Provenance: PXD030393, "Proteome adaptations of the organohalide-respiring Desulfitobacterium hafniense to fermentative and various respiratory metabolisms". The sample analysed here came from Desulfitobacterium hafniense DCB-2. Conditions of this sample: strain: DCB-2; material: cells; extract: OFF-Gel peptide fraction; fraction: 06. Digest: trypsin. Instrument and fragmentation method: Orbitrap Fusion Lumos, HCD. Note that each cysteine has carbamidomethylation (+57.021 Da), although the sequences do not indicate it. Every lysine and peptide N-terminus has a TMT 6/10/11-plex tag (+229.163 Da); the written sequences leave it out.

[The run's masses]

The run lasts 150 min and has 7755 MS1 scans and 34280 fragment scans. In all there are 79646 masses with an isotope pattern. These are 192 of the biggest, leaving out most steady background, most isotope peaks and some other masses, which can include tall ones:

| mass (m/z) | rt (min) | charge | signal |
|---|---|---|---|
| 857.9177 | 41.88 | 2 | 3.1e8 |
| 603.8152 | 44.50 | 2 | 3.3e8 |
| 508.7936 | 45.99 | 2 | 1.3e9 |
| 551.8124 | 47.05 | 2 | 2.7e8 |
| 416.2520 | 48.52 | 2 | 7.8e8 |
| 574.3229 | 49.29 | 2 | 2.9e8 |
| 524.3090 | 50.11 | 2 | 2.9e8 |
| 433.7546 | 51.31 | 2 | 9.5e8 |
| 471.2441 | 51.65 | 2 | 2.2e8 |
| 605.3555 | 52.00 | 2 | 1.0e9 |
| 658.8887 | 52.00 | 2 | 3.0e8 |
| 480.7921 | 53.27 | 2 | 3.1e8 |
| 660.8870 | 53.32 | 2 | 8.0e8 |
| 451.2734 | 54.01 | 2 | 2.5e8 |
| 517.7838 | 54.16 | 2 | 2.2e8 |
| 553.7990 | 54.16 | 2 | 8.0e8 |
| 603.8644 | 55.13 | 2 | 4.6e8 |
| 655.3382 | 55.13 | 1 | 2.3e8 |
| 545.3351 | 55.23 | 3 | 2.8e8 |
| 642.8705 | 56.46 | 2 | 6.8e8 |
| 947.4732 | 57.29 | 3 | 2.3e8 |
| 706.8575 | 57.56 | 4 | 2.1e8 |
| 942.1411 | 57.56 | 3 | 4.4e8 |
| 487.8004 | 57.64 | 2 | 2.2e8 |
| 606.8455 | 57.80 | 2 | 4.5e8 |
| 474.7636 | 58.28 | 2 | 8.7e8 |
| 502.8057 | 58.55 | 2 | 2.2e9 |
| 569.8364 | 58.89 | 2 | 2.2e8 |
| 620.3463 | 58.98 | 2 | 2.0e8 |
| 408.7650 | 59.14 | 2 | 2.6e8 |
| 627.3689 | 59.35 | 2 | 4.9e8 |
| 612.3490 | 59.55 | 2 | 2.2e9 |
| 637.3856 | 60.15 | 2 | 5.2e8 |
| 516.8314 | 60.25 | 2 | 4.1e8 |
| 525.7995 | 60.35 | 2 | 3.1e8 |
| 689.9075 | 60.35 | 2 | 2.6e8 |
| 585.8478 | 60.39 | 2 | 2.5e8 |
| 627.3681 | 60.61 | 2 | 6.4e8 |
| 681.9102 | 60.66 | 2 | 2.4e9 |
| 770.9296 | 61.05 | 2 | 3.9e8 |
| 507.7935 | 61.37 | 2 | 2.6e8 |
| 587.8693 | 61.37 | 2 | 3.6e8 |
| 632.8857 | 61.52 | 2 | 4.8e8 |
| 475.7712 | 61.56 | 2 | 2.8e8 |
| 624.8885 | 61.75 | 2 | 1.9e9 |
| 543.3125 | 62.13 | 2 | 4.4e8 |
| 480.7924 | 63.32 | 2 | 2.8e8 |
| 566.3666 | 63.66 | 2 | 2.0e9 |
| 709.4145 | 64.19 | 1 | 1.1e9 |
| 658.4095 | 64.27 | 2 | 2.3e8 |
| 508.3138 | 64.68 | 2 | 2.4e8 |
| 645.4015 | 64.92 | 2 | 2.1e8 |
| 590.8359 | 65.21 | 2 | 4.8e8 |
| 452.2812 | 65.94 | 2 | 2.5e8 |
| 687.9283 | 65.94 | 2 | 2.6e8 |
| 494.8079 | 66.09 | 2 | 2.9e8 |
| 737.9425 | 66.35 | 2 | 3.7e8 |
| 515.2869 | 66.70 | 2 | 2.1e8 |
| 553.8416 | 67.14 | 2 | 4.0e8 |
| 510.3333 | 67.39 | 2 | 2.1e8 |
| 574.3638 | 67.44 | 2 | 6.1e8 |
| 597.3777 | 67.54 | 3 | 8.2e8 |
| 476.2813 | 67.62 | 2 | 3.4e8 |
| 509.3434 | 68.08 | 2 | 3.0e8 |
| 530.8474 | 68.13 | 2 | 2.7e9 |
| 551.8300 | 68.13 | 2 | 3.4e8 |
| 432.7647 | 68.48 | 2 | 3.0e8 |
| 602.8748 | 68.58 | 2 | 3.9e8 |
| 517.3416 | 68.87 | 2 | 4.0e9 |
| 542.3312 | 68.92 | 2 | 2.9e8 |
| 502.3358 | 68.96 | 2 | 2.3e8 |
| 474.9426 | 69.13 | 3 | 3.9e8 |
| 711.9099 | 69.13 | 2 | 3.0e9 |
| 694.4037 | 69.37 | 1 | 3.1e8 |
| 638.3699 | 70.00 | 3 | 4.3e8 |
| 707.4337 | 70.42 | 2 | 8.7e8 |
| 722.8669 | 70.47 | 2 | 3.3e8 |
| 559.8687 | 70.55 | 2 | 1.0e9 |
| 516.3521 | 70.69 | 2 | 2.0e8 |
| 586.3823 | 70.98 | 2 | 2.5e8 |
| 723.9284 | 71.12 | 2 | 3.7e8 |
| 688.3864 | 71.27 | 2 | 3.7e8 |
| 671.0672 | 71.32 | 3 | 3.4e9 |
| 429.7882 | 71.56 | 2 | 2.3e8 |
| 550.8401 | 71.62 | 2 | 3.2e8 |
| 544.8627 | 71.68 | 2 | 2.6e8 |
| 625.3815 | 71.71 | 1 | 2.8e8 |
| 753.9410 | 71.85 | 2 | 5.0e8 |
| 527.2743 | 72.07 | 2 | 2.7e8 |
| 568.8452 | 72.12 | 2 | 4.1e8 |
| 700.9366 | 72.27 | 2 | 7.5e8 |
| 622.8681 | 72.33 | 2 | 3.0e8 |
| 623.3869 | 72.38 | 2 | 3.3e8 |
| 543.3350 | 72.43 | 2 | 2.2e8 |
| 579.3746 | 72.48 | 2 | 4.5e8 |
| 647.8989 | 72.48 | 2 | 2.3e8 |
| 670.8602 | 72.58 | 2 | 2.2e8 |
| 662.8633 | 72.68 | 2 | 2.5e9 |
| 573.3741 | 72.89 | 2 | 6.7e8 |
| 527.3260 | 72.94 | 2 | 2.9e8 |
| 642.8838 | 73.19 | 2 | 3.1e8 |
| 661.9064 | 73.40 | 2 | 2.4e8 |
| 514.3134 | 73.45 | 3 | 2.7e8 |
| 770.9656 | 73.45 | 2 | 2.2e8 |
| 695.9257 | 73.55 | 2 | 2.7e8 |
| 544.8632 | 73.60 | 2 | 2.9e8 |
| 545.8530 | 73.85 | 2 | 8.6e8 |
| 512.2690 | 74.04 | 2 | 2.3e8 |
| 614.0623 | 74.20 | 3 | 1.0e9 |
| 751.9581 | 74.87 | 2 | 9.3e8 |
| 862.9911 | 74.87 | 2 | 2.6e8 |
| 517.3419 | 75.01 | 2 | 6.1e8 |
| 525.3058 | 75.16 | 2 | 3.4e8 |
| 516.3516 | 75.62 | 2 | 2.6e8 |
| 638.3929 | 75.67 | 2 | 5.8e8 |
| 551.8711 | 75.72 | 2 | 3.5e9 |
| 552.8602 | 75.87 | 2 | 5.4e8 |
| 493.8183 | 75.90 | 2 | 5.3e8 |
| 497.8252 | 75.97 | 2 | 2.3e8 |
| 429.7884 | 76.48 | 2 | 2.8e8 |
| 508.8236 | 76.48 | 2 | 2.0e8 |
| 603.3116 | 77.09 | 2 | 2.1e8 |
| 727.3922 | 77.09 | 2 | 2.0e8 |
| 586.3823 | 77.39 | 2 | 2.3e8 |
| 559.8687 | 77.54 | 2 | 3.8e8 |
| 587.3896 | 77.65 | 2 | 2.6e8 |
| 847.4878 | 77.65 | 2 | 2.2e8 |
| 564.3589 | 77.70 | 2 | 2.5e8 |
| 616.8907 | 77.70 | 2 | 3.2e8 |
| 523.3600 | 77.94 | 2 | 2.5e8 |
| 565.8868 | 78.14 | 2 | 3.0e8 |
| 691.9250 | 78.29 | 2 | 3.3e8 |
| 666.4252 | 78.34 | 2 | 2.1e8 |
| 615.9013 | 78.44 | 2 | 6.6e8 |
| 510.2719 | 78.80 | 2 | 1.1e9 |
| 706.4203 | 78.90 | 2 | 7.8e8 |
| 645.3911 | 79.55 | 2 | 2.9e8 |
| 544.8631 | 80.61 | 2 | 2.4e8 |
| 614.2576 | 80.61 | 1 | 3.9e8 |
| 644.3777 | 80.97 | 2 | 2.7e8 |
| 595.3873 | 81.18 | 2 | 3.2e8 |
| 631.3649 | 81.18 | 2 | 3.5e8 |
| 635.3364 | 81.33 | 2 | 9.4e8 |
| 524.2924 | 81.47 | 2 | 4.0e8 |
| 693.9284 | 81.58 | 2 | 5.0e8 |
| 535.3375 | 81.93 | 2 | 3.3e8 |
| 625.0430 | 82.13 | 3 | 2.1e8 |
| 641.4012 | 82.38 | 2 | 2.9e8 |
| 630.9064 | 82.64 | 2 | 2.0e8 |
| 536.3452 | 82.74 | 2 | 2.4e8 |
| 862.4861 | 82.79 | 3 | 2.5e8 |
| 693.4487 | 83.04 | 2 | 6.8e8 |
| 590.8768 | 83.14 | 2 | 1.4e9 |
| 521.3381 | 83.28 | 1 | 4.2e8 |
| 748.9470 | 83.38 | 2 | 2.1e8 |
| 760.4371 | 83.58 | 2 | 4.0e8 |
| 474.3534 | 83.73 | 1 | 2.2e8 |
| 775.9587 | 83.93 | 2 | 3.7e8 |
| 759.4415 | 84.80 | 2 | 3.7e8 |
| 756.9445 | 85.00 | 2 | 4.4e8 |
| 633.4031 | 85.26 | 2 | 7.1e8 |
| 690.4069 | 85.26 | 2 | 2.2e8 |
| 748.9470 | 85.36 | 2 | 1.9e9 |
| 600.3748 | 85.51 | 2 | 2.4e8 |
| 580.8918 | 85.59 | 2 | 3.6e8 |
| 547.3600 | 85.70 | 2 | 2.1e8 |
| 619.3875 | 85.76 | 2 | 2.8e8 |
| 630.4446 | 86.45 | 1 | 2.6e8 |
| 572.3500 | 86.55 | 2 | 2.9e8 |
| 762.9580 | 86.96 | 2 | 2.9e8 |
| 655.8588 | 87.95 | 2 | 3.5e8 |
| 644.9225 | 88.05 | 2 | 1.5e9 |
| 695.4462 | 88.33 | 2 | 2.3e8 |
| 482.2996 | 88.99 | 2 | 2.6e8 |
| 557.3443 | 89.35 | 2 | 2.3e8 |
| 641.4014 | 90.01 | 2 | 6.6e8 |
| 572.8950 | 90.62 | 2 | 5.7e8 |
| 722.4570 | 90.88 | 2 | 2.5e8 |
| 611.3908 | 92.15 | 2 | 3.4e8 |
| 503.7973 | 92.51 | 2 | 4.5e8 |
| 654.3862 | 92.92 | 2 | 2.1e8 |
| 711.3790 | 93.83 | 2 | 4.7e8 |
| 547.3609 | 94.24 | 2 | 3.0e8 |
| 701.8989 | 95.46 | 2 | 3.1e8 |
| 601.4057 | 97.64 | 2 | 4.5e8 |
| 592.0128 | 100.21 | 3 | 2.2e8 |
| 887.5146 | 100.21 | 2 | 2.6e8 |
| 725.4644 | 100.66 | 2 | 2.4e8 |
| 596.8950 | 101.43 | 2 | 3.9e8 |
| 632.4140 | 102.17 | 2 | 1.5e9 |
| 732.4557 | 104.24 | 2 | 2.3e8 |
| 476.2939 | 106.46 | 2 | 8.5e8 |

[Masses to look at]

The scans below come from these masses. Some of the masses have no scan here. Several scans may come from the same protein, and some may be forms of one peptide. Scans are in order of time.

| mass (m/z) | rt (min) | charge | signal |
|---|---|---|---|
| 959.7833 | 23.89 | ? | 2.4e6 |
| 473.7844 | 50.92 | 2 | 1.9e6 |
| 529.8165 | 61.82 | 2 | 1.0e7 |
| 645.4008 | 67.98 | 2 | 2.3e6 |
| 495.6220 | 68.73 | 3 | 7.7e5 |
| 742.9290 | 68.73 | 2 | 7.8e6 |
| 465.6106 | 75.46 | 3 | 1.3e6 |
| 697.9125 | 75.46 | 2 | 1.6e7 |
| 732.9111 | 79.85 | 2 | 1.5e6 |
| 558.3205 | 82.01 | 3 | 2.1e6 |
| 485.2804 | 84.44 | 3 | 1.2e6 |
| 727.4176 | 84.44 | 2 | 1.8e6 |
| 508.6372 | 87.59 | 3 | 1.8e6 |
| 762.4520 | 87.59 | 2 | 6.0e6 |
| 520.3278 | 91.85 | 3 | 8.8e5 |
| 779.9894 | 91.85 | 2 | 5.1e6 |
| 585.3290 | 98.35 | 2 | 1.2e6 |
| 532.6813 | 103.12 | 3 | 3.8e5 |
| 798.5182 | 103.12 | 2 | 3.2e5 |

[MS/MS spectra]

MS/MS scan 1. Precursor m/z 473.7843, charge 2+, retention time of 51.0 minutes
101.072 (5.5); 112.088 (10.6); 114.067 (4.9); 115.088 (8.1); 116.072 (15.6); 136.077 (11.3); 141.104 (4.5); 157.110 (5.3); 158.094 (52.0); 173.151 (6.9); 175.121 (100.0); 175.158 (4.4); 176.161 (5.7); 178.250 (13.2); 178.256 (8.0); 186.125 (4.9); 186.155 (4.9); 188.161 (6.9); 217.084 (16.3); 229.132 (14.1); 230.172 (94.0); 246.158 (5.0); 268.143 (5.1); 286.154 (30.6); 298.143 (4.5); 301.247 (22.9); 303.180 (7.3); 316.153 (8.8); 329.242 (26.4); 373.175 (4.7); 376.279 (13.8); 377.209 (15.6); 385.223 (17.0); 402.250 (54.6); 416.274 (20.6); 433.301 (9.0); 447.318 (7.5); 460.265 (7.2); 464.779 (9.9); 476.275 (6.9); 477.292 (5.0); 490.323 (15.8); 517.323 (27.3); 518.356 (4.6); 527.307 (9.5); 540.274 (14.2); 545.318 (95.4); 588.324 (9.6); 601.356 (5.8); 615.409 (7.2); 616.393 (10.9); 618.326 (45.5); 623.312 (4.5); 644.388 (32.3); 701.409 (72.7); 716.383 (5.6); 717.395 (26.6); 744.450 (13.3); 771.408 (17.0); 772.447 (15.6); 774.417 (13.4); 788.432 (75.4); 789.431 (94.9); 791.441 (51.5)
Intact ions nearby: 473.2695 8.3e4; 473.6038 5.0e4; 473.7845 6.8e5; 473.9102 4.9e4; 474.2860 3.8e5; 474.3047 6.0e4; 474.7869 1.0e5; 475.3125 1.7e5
Putative peptide: VSEVGAR
Match confidence: 0.99
Fragment annotation: y1+ 175.121, y2+ 246.158, y3+ 303.180, y4+ 402.250, y6+ 618.326, b1+ 329.242, b2+ 416.274, b3+ 545.318, b4+ 644.388, b5+ 701.409, b6+ 772.447, y1-H2O+ 157.110, y1-NH3+ 158.094, y2-NH3+ 229.132, y3-NH3+ 286.154, y4-NH3+ 385.223, b3-H2O+ 527.307, a1+ 301.247, a3+ 517.323, a4+ 616.393, a6+ 744.450, parent-H2O++ 464.779, int SE 217.084, int SEV-H2O 298.143, int SEV 316.153, int SEVG 373.175, imm(R-NH3) 112.088, cleaved tag 230.172

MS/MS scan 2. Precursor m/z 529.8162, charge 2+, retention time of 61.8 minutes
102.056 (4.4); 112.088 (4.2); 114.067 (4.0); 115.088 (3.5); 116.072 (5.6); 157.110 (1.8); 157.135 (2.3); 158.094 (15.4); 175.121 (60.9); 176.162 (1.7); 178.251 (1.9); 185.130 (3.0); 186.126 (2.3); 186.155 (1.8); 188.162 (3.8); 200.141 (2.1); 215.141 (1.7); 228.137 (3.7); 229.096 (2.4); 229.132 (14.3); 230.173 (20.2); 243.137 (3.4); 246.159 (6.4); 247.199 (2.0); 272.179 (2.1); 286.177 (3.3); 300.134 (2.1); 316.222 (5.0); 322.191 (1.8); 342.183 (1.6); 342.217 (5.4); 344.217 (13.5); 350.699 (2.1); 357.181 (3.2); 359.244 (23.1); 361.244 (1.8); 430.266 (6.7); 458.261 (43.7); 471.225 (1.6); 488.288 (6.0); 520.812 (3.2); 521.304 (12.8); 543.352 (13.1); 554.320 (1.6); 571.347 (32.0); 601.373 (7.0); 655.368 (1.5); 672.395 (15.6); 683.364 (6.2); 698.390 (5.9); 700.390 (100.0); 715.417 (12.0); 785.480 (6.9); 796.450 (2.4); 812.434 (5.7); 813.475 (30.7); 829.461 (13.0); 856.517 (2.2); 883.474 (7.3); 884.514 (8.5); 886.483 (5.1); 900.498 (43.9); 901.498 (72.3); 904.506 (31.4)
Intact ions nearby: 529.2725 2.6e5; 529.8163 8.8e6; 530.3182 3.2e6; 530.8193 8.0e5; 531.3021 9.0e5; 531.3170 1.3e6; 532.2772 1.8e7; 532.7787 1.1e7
Putative peptide: NNLELAR
Match confidence: 0.99
Fragment annotation: y1+ 175.121, y2+ 246.159, y3+ 359.244, y4+ 488.288, y5+ 601.373, y6+ 715.417, b1+ 344.217, b2+ 458.261, b3+ 571.347, b4+ 700.390, b5+ 813.475, b6+ 884.514, y1-H2O+ 157.110, y1-NH3+ 158.094, y2-NH3+ 229.132, y3-NH3+ 342.217, y6-NH3+ 698.390, b3-NH3+ 554.320, b4-NH3+ 683.364, b5-NH3+ 796.450, a1+ 316.222, a2+ 430.266, a3+ 543.352, a4+ 672.395, a5+ 785.480, a6+ 856.517, parent-H2O++ 520.812, parent-NH3++ 521.304, int LA-CO 157.135, int LA 185.130, int NL-CO 200.141, int LE-CO 215.141, int NL 228.137, int LE 243.137, int NLE 357.181, imm(E) 102.056, imm(R-NH3) 112.088, cleaved tag 230.173

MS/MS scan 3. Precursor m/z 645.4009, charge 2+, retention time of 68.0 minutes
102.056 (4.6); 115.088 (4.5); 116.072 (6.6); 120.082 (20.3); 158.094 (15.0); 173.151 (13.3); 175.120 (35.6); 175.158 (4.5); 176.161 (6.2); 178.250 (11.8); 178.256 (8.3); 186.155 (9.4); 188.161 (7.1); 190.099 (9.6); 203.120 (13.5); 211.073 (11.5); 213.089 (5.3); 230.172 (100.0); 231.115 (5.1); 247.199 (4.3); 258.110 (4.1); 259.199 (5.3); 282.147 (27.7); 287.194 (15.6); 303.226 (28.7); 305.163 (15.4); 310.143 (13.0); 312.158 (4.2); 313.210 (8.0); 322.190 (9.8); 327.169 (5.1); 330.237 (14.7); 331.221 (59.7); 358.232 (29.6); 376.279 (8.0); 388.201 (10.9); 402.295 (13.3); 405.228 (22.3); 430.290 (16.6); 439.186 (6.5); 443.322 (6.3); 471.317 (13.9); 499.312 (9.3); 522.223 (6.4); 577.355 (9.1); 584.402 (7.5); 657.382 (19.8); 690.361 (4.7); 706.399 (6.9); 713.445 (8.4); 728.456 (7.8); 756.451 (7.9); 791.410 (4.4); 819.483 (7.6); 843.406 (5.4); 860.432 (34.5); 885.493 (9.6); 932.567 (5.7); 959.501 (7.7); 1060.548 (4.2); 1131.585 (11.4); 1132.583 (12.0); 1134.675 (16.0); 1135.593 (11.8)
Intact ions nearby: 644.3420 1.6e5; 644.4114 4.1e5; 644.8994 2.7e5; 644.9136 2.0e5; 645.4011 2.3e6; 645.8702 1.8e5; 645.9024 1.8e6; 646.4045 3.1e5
Putative peptide: QILESNK
Match confidence: 0.90
Fragment annotation: y1+ 376.279, y3+ 577.355, y4+ 706.399, y5+ 819.483, y6+ 932.567, b1+ 358.232, b2+ 471.317, b3+ 584.402, b4+ 713.445, a1+ 330.237, a2+ 443.322, imm(E) 102.056, cleaved tag 230.172

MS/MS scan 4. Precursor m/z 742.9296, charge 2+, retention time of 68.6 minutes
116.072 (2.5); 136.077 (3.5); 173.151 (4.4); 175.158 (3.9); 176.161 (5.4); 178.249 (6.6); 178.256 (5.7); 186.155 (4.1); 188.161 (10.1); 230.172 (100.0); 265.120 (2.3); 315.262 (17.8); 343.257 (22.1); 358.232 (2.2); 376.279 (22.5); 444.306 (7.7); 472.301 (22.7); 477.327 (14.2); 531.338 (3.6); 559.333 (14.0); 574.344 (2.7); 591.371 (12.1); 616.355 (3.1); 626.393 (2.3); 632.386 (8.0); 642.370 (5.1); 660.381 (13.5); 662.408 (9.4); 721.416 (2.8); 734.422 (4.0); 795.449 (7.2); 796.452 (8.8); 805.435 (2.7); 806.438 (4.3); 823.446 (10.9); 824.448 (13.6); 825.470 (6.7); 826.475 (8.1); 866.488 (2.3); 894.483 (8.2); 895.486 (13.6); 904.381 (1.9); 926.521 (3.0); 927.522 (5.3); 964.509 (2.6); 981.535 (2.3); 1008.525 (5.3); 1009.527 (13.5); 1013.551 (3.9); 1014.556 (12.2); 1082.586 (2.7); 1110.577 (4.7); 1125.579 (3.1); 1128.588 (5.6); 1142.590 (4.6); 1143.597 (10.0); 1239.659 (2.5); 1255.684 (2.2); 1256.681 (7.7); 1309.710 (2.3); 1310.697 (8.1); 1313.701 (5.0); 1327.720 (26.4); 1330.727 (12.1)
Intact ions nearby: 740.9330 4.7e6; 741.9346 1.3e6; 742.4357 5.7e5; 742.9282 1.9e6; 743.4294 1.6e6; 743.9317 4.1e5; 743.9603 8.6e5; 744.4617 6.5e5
Putative peptide: LESTYANTK
Match confidence: 0.99
Fragment annotation: y1+ 376.279, y2+ 477.327, y3+ 591.371, y4+ 662.408, y5+ 825.470, y6+ 926.521, y7+ 1013.551, y8+ 1142.590, b1+ 343.257, b2+ 472.301, b3+ 559.333, b4+ 660.381, b5+ 823.446, b6+ 894.483, b7+ 1008.525, y3-NH3+ 574.344, y8-NH3+ 1125.579, b4-H2O+ 642.370, b5-H2O+ 805.435, a1+ 315.262, a2+ 444.306, a3+ 531.338, a4+ 632.386, a5+ 795.449, a6+ 866.488, imm(Y) 136.077, cleaved tag 230.172

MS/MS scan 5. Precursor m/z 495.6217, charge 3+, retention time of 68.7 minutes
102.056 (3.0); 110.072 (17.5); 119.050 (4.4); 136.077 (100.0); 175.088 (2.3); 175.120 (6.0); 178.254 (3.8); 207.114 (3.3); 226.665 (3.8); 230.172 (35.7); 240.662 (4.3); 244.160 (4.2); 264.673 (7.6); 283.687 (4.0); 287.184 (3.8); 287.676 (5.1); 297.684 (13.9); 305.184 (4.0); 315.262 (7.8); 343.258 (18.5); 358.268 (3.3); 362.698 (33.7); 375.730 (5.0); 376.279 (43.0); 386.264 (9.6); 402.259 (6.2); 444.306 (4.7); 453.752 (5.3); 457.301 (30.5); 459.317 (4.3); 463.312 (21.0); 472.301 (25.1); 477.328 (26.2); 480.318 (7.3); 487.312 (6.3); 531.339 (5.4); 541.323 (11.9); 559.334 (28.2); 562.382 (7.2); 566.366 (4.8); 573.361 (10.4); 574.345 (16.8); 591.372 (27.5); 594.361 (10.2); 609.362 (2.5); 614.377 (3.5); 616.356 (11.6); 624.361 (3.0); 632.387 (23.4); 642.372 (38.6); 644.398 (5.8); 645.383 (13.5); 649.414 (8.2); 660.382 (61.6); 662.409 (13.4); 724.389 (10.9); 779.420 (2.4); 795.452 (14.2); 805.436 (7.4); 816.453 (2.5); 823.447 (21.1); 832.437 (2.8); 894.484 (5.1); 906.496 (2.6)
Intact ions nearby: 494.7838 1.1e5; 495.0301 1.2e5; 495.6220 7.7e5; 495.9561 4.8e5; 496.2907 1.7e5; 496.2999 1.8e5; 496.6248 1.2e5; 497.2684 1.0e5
Same neutral mass as scan 4, in a different charge state and at about the same time. Shared peaks include that scan's b3+, b4+, b5+, b6+, y1+, y2+, y3+ and y4+.
Putative peptide: LESTYANTK
Match confidence: 0.99
Fragment annotation: y1+ 376.279, y2+ 477.328, y3+ 591.372, y4+ 662.409, b1+ 343.258, b2+ 472.301, b3+ 559.334, b4+ 660.382, b5+ 823.447, b6+ 894.484, y1-H2O+ 358.268, y2-H2O+ 459.317, y3-H2O+ 573.361, y3-NH3+ 574.345, y3-H2O++ 287.184, y3-NH3++ 287.676, y4-H2O+ 644.398, y4-NH3+ 645.383, b3-H2O+ 541.323, b4-H2O+ 642.372, b5-H2O+ 805.436, a1+ 315.262, a2+ 444.306, a3+ 531.339, a4+ 632.387, a5+ 795.452, imm(E) 102.056, imm(Y) 136.077, cleaved tag 230.172

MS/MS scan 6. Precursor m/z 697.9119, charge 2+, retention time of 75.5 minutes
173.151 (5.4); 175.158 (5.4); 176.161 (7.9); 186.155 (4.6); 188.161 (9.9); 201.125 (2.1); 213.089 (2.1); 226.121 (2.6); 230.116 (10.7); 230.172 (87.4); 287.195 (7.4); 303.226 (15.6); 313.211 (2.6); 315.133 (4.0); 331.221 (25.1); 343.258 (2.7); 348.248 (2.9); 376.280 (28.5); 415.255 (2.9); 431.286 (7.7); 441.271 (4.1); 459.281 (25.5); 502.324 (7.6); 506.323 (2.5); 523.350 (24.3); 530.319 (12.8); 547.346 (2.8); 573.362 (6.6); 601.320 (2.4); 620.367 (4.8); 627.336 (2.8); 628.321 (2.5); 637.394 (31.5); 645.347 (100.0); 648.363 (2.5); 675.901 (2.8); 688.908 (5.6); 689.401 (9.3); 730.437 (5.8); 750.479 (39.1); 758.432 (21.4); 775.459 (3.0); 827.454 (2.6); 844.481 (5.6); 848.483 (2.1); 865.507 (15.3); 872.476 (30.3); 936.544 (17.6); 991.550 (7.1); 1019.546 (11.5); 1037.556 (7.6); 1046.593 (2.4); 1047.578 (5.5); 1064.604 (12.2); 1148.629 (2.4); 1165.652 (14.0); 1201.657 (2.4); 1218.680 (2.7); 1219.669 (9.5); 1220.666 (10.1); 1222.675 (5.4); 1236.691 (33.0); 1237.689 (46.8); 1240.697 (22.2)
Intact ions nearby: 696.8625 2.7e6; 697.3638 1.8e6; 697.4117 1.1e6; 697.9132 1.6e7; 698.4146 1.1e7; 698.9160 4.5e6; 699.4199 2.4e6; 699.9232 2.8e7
Putative peptide: TQADINFK
Match confidence: 0.99
Fragment annotation: y1+ 376.280, y2+ 523.350, y3+ 637.394, y4+ 750.479, y5+ 865.507, y6+ 936.544, y7+ 1064.604, b1+ 331.221, b2+ 459.281, b3+ 530.319, b4+ 645.347, b5+ 758.432, b6+ 872.476, b7+ 1019.546, y2-NH3+ 506.323, y3-NH3+ 620.367, y5-NH3+ 848.483, y7-H2O+ 1046.593, y7-NH3+ 1047.578, b2-H2O+ 441.271, b4-H2O+ 627.336, b4-NH3+ 628.321, a1+ 303.226, a2+ 431.286, a3+ 502.324, a5+ 730.437, a6+ 844.481, a7+ 991.550, parent-H2O++ 688.908, parent-NH3++ 689.401, int QAD 315.133, cleaved tag 230.172

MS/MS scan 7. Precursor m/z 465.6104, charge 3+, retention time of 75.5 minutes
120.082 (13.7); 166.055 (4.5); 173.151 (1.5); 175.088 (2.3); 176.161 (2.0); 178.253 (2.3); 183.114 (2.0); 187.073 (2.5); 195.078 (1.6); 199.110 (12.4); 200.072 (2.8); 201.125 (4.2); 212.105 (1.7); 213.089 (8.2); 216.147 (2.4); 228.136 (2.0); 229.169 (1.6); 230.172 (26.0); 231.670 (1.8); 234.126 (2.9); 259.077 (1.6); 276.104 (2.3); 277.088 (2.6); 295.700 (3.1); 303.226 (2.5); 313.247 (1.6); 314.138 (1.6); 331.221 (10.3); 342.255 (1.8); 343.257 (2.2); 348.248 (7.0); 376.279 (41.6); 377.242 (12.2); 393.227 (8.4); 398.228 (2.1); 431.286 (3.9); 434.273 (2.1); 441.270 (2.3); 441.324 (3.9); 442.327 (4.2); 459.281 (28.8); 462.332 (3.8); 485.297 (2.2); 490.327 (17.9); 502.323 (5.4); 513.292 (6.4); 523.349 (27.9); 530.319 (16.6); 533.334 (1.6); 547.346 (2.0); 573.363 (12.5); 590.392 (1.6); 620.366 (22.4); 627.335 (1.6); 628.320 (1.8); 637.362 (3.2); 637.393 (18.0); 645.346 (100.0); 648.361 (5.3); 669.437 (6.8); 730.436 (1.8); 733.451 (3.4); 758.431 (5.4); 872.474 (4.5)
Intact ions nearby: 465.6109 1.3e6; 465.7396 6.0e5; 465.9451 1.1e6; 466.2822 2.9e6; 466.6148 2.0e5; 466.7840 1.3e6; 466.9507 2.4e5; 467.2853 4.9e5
Same neutral mass as scan 6, at another charge and at about the same time. The peaks in common include that scan's b2+, b3+, b4+, b5+, b6+, y1+, y2+ and y3+.
Putative peptide: TQADINFK
Match confidence: 0.99
Fragment annotation: y1+ 376.279, y2+ 523.349, y3+ 637.393, b1+ 331.221, b2+ 459.281, b3+ 530.319, b4+ 645.346, b5+ 758.431, b6+ 872.474, y3-NH3+ 620.366, y4-NH3+ 733.451, b2-H2O+ 441.270, b3-NH3+ 513.292, b4-H2O+ 627.335, b4-NH3+ 628.320, a1+ 303.226, a2+ 431.286, a3+ 502.323, a5+ 730.436, int AD 187.073, int IN 228.136, imm(F) 120.082, cleaved tag 230.172

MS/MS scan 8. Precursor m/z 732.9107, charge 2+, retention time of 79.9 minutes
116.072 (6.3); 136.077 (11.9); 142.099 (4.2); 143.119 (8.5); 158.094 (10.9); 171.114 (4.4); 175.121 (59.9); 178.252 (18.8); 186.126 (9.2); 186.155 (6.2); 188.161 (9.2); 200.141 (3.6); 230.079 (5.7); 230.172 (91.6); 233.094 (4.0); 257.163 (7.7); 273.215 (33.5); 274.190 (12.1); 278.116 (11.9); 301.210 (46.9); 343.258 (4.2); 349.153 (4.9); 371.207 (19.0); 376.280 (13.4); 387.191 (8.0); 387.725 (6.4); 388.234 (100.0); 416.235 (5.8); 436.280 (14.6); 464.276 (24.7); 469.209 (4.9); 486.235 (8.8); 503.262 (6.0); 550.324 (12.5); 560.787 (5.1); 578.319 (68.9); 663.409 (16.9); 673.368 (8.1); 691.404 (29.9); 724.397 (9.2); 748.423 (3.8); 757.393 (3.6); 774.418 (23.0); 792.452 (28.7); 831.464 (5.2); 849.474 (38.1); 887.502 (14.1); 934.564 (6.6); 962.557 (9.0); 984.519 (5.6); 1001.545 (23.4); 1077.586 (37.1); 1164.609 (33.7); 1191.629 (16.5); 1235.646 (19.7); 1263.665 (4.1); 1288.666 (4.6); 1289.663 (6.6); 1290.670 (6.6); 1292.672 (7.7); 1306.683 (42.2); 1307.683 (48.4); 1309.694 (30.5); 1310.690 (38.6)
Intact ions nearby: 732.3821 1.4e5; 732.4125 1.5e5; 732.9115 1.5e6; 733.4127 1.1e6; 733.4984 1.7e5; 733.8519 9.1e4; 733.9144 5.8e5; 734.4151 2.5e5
Putative peptide: AYNITGIDNVR
Match confidence: 0.99
Fragment annotation: y1+ 175.121, y2+ 274.190, y3+ 388.234, y4+ 503.262, y6+ 673.368, y7+ 774.418, y8+ 887.502, y9+ 1001.545, y10+ 1164.609, b1+ 301.210, b2+ 464.276, b3+ 578.319, b4+ 691.404, b5+ 792.452, b6+ 849.474, b7+ 962.557, b8+ 1077.586, b9+ 1191.629, y1-NH3+ 158.094, y2-NH3+ 257.163, y3-NH3+ 371.207, y4-NH3+ 486.235, y7-NH3+ 757.393, y9-NH3+ 984.519, b6-H2O+ 831.464, a1+ 273.215, a2+ 436.280, a3+ 550.324, a4+ 663.409, a7+ 934.564, parent-NH3++ 724.397, int GI-CO 143.119, int GI 171.114, int DN 230.079, int YN 278.116, int TGID 387.191, imm(Y) 136.077, cleaved tag 230.172

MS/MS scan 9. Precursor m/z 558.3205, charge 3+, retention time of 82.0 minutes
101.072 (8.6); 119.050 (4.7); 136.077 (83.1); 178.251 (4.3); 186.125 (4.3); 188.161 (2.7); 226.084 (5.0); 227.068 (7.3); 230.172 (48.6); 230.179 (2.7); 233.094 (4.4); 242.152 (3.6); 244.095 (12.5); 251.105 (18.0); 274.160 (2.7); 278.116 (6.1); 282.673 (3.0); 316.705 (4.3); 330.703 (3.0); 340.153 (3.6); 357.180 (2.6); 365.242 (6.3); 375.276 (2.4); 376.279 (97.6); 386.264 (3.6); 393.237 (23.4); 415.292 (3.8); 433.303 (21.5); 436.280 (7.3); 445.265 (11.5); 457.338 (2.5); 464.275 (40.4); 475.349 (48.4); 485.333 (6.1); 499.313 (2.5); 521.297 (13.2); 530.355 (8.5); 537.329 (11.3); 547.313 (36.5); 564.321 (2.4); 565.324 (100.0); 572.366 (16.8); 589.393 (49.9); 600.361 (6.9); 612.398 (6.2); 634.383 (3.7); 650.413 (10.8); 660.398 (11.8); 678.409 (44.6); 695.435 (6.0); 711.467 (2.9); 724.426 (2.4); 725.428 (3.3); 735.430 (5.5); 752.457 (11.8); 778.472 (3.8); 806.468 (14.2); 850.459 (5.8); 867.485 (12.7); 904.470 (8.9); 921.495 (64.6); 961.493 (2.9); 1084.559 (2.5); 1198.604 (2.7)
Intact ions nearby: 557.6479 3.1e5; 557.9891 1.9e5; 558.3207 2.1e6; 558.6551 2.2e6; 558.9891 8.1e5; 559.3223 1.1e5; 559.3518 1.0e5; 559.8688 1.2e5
Putative peptide: YATLQDYNVK
Match confidence: 0.99
Fragment annotation: y1+ 376.279, y2+ 475.349, y3+ 589.393, y4+ 752.457, y5+ 867.485, b1+ 393.237, b2+ 464.275, b3+ 565.324, b4+ 678.409, b5+ 806.468, b6+ 921.495, b7+ 1084.559, b8+ 1198.604, y2-H2O+ 457.338, y3-NH3+ 572.366, y4-NH3+ 735.430, y5-NH3+ 850.459, b3-H2O+ 547.313, b4-H2O+ 660.398, b6-NH3+ 904.470, a1+ 365.242, a2+ 436.280, a3+ 537.329, a4+ 650.413, a5+ 778.472, int LQ 242.152, int QD 244.095, int YN 278.116, int LQD 357.180, imm(Q) 101.072, imm(Y) 136.077, cleaved tag 230.172

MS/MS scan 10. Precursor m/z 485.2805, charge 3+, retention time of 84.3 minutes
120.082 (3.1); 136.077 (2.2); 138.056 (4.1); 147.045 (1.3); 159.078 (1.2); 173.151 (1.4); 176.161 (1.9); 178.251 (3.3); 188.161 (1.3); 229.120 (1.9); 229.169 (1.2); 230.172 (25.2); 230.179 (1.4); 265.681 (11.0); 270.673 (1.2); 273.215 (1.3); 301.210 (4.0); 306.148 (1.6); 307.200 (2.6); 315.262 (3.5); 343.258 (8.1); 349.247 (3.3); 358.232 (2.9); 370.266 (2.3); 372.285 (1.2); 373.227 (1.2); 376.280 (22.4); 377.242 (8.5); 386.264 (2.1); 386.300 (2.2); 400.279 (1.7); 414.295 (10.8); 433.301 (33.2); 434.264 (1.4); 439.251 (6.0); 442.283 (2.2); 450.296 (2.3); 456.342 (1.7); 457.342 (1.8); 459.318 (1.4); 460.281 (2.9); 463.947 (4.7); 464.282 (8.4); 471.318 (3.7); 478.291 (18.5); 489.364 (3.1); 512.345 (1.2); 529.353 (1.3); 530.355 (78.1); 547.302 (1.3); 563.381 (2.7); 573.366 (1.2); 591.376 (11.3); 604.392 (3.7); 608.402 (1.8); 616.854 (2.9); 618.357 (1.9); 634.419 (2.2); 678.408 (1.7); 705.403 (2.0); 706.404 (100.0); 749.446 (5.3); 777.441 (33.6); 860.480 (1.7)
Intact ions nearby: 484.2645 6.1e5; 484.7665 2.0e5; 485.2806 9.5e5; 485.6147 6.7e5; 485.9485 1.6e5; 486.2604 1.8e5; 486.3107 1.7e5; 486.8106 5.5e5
Putative peptide: FTLDAM[Oxidation]PGK
Match confidence: 0.99
Fragment annotation: y1+ 376.280, y2+ 433.301, y3+ 530.355, y3++ 265.681, b1+ 377.242, b2+ 478.291, b3+ 591.376, b4+ 706.404, b5+ 777.441, y3-H2O+ 512.345, b2-H2O+ 460.281, b3-H2O+ 573.366, b6-CH4SO+ 860.480, a1+ 349.247, a2+ 450.296, a3+ 563.381, a4+ 678.408, a5+ 749.446, parent-CH4SO+++ 463.947, int LD 229.120, imm(F) 120.082, cleaved tag 230.172

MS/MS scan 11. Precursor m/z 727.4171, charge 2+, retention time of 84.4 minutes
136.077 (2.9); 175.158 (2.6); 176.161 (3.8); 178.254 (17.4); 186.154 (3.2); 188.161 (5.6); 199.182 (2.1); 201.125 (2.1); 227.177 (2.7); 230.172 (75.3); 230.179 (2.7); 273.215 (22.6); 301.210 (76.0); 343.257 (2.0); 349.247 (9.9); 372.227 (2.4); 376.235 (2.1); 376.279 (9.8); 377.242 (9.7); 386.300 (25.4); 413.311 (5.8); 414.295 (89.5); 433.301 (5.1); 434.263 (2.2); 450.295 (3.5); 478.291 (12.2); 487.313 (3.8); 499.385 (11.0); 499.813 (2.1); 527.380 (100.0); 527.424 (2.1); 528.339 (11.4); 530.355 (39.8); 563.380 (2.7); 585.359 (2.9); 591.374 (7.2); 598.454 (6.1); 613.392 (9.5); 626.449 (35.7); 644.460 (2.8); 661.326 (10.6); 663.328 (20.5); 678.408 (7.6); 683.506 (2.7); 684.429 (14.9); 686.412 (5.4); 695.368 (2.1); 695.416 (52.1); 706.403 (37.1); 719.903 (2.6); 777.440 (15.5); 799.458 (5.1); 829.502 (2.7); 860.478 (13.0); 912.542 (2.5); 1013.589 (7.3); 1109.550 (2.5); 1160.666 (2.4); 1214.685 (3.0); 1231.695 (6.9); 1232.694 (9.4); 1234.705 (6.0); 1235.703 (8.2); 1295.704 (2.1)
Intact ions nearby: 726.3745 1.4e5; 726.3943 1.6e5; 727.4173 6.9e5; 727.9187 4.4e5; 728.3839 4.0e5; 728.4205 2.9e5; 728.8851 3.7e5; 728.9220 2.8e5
The same neutral mass as scan 10, in a different charge state and at about the same time. Shared peaks include that scan's b1+, b2+, b3+, b4+, b5+, y1+, y2+ and y3+.
Putative peptide: FTLDAM[Oxidation]PGK
Match confidence: 0.99
Fragment annotation: y1+ 376.279, y2+ 433.301, y3+ 530.355, b1+ 377.242, b2+ 478.291, b3+ 591.374, b4+ 706.403, b5+ 777.440, y4-CH4SO+ 613.392, y5-CH4SO+ 684.429, y6-CH4SO+ 799.458, y7-CH4SO+ 912.542, y8-CH4SO+ 1013.589, b6-CH4SO+ 860.478, a1+ 349.247, a2+ 450.295, a3+ 563.380, a4+ 678.408, parent-CH4SO++ 695.416, cleaved tag 230.172

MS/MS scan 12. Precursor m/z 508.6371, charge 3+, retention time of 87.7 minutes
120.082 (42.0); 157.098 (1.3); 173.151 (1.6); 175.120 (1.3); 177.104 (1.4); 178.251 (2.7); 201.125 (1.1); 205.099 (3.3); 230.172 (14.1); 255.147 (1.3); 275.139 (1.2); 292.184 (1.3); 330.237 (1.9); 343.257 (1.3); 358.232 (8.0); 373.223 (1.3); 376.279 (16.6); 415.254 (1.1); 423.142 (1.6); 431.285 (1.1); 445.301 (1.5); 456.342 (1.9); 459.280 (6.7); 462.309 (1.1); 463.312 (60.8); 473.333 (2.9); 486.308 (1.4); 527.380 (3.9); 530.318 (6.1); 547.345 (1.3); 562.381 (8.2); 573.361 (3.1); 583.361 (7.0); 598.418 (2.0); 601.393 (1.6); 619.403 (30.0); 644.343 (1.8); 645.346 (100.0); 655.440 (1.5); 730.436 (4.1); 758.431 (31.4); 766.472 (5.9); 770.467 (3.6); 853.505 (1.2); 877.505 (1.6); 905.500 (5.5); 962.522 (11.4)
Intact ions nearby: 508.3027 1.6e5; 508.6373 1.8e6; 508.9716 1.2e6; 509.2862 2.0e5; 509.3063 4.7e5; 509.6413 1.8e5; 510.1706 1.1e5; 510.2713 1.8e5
Putative peptide: QTADIFGVSK
Match confidence: 0.99
Fragment annotation: y1+ 376.279, y2+ 463.312, y3+ 562.381, y4+ 619.403, y5+ 766.472, b1+ 358.232, b2+ 459.280, b3+ 530.318, b4+ 645.346, b5+ 758.431, b6+ 905.500, b7+ 962.522, y2-H2O+ 445.301, y4-H2O+ 601.393, a1+ 330.237, a2+ 431.285, a5+ 730.436, a6+ 877.505, int GV 157.098, int FG-CO 177.104, int FG 205.099, imm(F) 120.082, cleaved tag 230.172

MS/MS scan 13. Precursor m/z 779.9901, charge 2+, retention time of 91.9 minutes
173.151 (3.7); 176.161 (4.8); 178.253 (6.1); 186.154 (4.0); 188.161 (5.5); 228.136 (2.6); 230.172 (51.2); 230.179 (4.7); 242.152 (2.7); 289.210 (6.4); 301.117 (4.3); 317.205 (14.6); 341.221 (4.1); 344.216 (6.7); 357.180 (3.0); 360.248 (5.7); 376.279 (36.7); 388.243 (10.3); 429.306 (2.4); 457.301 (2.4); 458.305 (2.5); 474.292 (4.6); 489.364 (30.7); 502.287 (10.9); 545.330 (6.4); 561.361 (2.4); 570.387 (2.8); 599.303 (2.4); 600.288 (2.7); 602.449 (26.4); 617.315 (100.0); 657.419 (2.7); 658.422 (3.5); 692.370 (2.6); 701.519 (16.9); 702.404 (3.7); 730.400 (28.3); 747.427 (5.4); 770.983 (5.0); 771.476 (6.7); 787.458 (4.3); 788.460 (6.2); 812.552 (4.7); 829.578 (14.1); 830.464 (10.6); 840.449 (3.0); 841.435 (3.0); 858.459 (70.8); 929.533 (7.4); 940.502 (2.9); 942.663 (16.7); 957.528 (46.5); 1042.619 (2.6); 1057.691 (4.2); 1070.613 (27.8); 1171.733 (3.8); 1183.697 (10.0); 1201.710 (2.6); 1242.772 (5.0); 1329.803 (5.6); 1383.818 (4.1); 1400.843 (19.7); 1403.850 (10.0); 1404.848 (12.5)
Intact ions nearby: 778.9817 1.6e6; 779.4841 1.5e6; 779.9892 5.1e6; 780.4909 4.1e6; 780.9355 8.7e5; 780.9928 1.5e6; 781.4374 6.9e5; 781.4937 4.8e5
Putative peptide: SANDIQVILK
Match confidence: 0.99
Fragment annotation: y1+ 376.279, y2+ 489.364, y3+ 602.449, y4+ 701.519, y5+ 829.578, y6+ 942.663, y7+ 1057.691, y8+ 1171.733, y9+ 1242.772, b1+ 317.205, b2+ 388.243, b3+ 502.287, b4+ 617.315, b5+ 730.400, b6+ 858.459, b7+ 957.528, b8+ 1070.613, b9+ 1183.697, y5-NH3+ 812.552, b4-H2O+ 599.303, b4-NH3+ 600.288, b6-H2O+ 840.449, b6-NH3+ 841.435, b7-NH3+ 940.502, a1+ 289.210, a2+ 360.248, a3+ 474.292, a5+ 702.404, a6+ 830.464, a7+ 929.533, a8+ 1042.619, parent-H2O++ 770.983, parent-NH3++ 771.476, int QV 228.136, int IQ 242.152, int AND 301.117, int IQV 341.221, int DIQ 357.180, cleaved tag 230.172

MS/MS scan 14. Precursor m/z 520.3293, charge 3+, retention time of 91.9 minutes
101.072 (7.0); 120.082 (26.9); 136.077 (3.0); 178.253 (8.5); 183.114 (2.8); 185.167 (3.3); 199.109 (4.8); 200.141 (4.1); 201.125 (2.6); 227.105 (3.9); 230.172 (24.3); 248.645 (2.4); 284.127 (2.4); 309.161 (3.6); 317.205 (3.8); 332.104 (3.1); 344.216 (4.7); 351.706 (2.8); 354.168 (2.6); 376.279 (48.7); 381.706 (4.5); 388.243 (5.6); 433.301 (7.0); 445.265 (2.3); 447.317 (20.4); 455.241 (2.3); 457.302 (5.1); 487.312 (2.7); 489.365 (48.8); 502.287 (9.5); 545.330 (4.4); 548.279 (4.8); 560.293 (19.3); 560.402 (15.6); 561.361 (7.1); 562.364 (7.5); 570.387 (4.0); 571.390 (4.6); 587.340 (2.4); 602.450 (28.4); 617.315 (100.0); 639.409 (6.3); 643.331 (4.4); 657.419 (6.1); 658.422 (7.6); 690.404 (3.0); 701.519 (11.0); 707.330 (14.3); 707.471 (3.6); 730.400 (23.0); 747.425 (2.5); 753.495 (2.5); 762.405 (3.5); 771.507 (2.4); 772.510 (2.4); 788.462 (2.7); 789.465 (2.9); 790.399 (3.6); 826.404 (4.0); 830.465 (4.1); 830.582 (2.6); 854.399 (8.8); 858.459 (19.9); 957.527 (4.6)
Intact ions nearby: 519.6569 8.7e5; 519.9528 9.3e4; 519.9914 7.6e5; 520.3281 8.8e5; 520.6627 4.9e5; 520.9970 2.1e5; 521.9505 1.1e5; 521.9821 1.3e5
Same neutral mass as scan 13, in a different charge state and at about the same time. Shared peaks include that scan's b4+, b5+, b6+, b7+, y1+, y2+, y3+ and y4+.
Putative peptide: SANDIQVILK
Match confidence: 0.99
Fragment annotation: y1+ 376.279, y2+ 489.365, y3+ 602.450, y4+ 701.519, b1+ 317.205, b2+ 388.243, b3+ 502.287, b4+ 617.315, b5+ 730.400, b6+ 858.459, b7+ 957.527, a6+ 830.465, imm(Q) 101.072, cleaved tag 230.172

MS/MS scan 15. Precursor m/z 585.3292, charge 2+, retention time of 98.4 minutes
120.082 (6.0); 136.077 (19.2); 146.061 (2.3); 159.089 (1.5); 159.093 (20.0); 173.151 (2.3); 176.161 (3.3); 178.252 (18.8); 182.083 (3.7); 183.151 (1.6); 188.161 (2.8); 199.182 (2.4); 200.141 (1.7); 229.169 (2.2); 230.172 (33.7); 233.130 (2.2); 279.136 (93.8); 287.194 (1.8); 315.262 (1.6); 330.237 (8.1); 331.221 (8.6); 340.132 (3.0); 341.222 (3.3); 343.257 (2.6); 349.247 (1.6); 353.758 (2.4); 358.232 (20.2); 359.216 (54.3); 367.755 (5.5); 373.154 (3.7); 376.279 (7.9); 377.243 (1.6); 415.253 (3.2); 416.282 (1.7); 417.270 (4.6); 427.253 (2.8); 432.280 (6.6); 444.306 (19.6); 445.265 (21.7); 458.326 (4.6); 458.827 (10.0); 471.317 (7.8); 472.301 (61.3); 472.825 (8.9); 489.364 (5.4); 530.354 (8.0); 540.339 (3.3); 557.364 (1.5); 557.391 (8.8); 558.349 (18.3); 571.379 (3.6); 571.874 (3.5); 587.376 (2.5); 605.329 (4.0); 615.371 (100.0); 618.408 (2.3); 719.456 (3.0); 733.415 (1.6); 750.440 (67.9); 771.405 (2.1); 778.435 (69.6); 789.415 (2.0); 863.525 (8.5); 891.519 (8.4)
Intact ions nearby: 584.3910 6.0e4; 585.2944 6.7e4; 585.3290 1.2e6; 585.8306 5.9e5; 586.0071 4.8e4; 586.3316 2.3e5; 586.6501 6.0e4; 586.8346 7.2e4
Putative peptide: QSLGYIPY
Match confidence: 0.99
Fragment annotation: y1+ 182.083, y2+ 279.136, b1+ 358.232, b2+ 445.265, b3+ 558.349, b4+ 615.371, b5+ 778.435, b6+ 891.519, b2-H2O+ 427.253, b3-H2O+ 540.339, a1+ 330.237, a2+ 417.270, a3+ 530.354, a4+ 587.376, a5+ 750.440, a6+ 863.525, imm(Y) 136.077, cleaved tag 230.172

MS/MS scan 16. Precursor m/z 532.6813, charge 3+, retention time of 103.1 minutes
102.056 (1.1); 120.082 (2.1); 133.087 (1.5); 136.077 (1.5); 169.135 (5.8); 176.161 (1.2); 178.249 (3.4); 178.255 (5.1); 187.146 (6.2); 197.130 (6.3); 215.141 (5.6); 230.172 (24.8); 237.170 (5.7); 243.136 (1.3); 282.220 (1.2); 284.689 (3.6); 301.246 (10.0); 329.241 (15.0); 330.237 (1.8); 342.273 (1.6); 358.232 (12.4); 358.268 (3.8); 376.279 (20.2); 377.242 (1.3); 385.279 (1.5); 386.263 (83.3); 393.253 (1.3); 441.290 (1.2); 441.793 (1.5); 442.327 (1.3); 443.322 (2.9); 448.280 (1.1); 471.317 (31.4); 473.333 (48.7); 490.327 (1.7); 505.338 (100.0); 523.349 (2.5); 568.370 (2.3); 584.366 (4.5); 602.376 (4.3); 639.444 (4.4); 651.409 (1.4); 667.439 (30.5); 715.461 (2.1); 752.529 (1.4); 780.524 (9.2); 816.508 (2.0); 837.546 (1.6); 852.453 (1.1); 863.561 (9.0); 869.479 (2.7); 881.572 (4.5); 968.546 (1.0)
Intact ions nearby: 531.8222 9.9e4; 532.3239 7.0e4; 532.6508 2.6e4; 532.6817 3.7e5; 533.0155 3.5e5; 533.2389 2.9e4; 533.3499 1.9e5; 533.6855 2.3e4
Putative peptide: QLPVLTLEPK
Match confidence: 0.99
Fragment annotation: y1+ 376.279, y2+ 473.333, y2++ 237.170, y3+ 602.376, y4+ 715.461, y5+ 816.508, b1+ 358.232, b2+ 471.317, b3+ 568.370, b4+ 667.439, b5+ 780.524, b6+ 881.572, y1-H2O+ 358.268, y3-H2O+ 584.366, b6-H2O+ 863.561, a1+ 330.237, a2+ 443.322, a4+ 639.444, a5+ 752.529, imm(E) 102.056, cleaved tag 230.172

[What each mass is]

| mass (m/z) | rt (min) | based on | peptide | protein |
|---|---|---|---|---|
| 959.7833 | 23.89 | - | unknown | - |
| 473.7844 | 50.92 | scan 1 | VSEVGAR | flhA |
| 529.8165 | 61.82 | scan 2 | NNLELAR | Outer membrane efflux protein (B8FWI3) |
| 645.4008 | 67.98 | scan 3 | QILESNK | Sporulation transcriptional regulator SpoIIID (B8FZ07) |
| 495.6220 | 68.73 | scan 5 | LESTYANTK | Outer membrane efflux protein (B8FWI3) |
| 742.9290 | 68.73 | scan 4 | LESTYANTK | Outer membrane efflux protein (B8FWI3) |
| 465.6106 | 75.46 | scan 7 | TQADINFK | Outer membrane efflux protein (B8FWI3) |
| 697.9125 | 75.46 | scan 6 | TQADINFK | Outer membrane efflux protein (B8FWI3) |
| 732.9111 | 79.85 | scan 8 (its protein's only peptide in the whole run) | AYNITGIDNVR | Arsenite-activated ATPase ArsA (B8G132) (rests on one peptide) |
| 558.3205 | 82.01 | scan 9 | YATLQDYNVK | Outer membrane efflux protein (B8FWI3) |
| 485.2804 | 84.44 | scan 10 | FTLDAM[Oxidation]PGK | flhA |
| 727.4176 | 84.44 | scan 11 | FTLDAM[Oxidation]PGK | flhA |
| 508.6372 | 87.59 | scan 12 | QTADIFGVSK | Sporulation transcriptional regulator SpoIIID (B8FZ07) |
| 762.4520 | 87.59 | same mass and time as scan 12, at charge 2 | QTADIFGVSK | Sporulation transcriptional regulator SpoIIID (B8FZ07) |
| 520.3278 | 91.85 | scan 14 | SANDIQVILK | Methyl-accepting chemotaxis sensory transducer (B8FWL9) |
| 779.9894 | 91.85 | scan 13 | SANDIQVILK | Methyl-accepting chemotaxis sensory transducer (B8FWL9) |
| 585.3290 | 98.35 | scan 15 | QSLGYIPY | Outer membrane efflux protein (B8FWI3) |
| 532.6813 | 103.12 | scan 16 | QLPVLTLEPK | flhA |
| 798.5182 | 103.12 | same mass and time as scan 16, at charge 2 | QLPVLTLEPK | flhA |

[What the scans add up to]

- Scans 1, 10, 11 and 16: 3 peptides of Flagellar biosynthesis protein FlhA (flhA, B8FTQ1). These scans cover residues 136-151 and 584-593 of its 688 residues.
- Scans 2, 4, 5, 6, 7, 9 and 15: 5 peptides of Outer membrane efflux protein (Dhaf_4480, B8FWI3). These scans cover residues 57-65, 70-77, 202-211, 274-280 and 340-347 of its 372 residues.
- Scans 3 and 12: 2 peptides of Sporulation transcriptional regulator SpoIIID (Dhaf_4764, B8FZ07). These scans cover residues 25-34 and 58-64 of its 82 residues.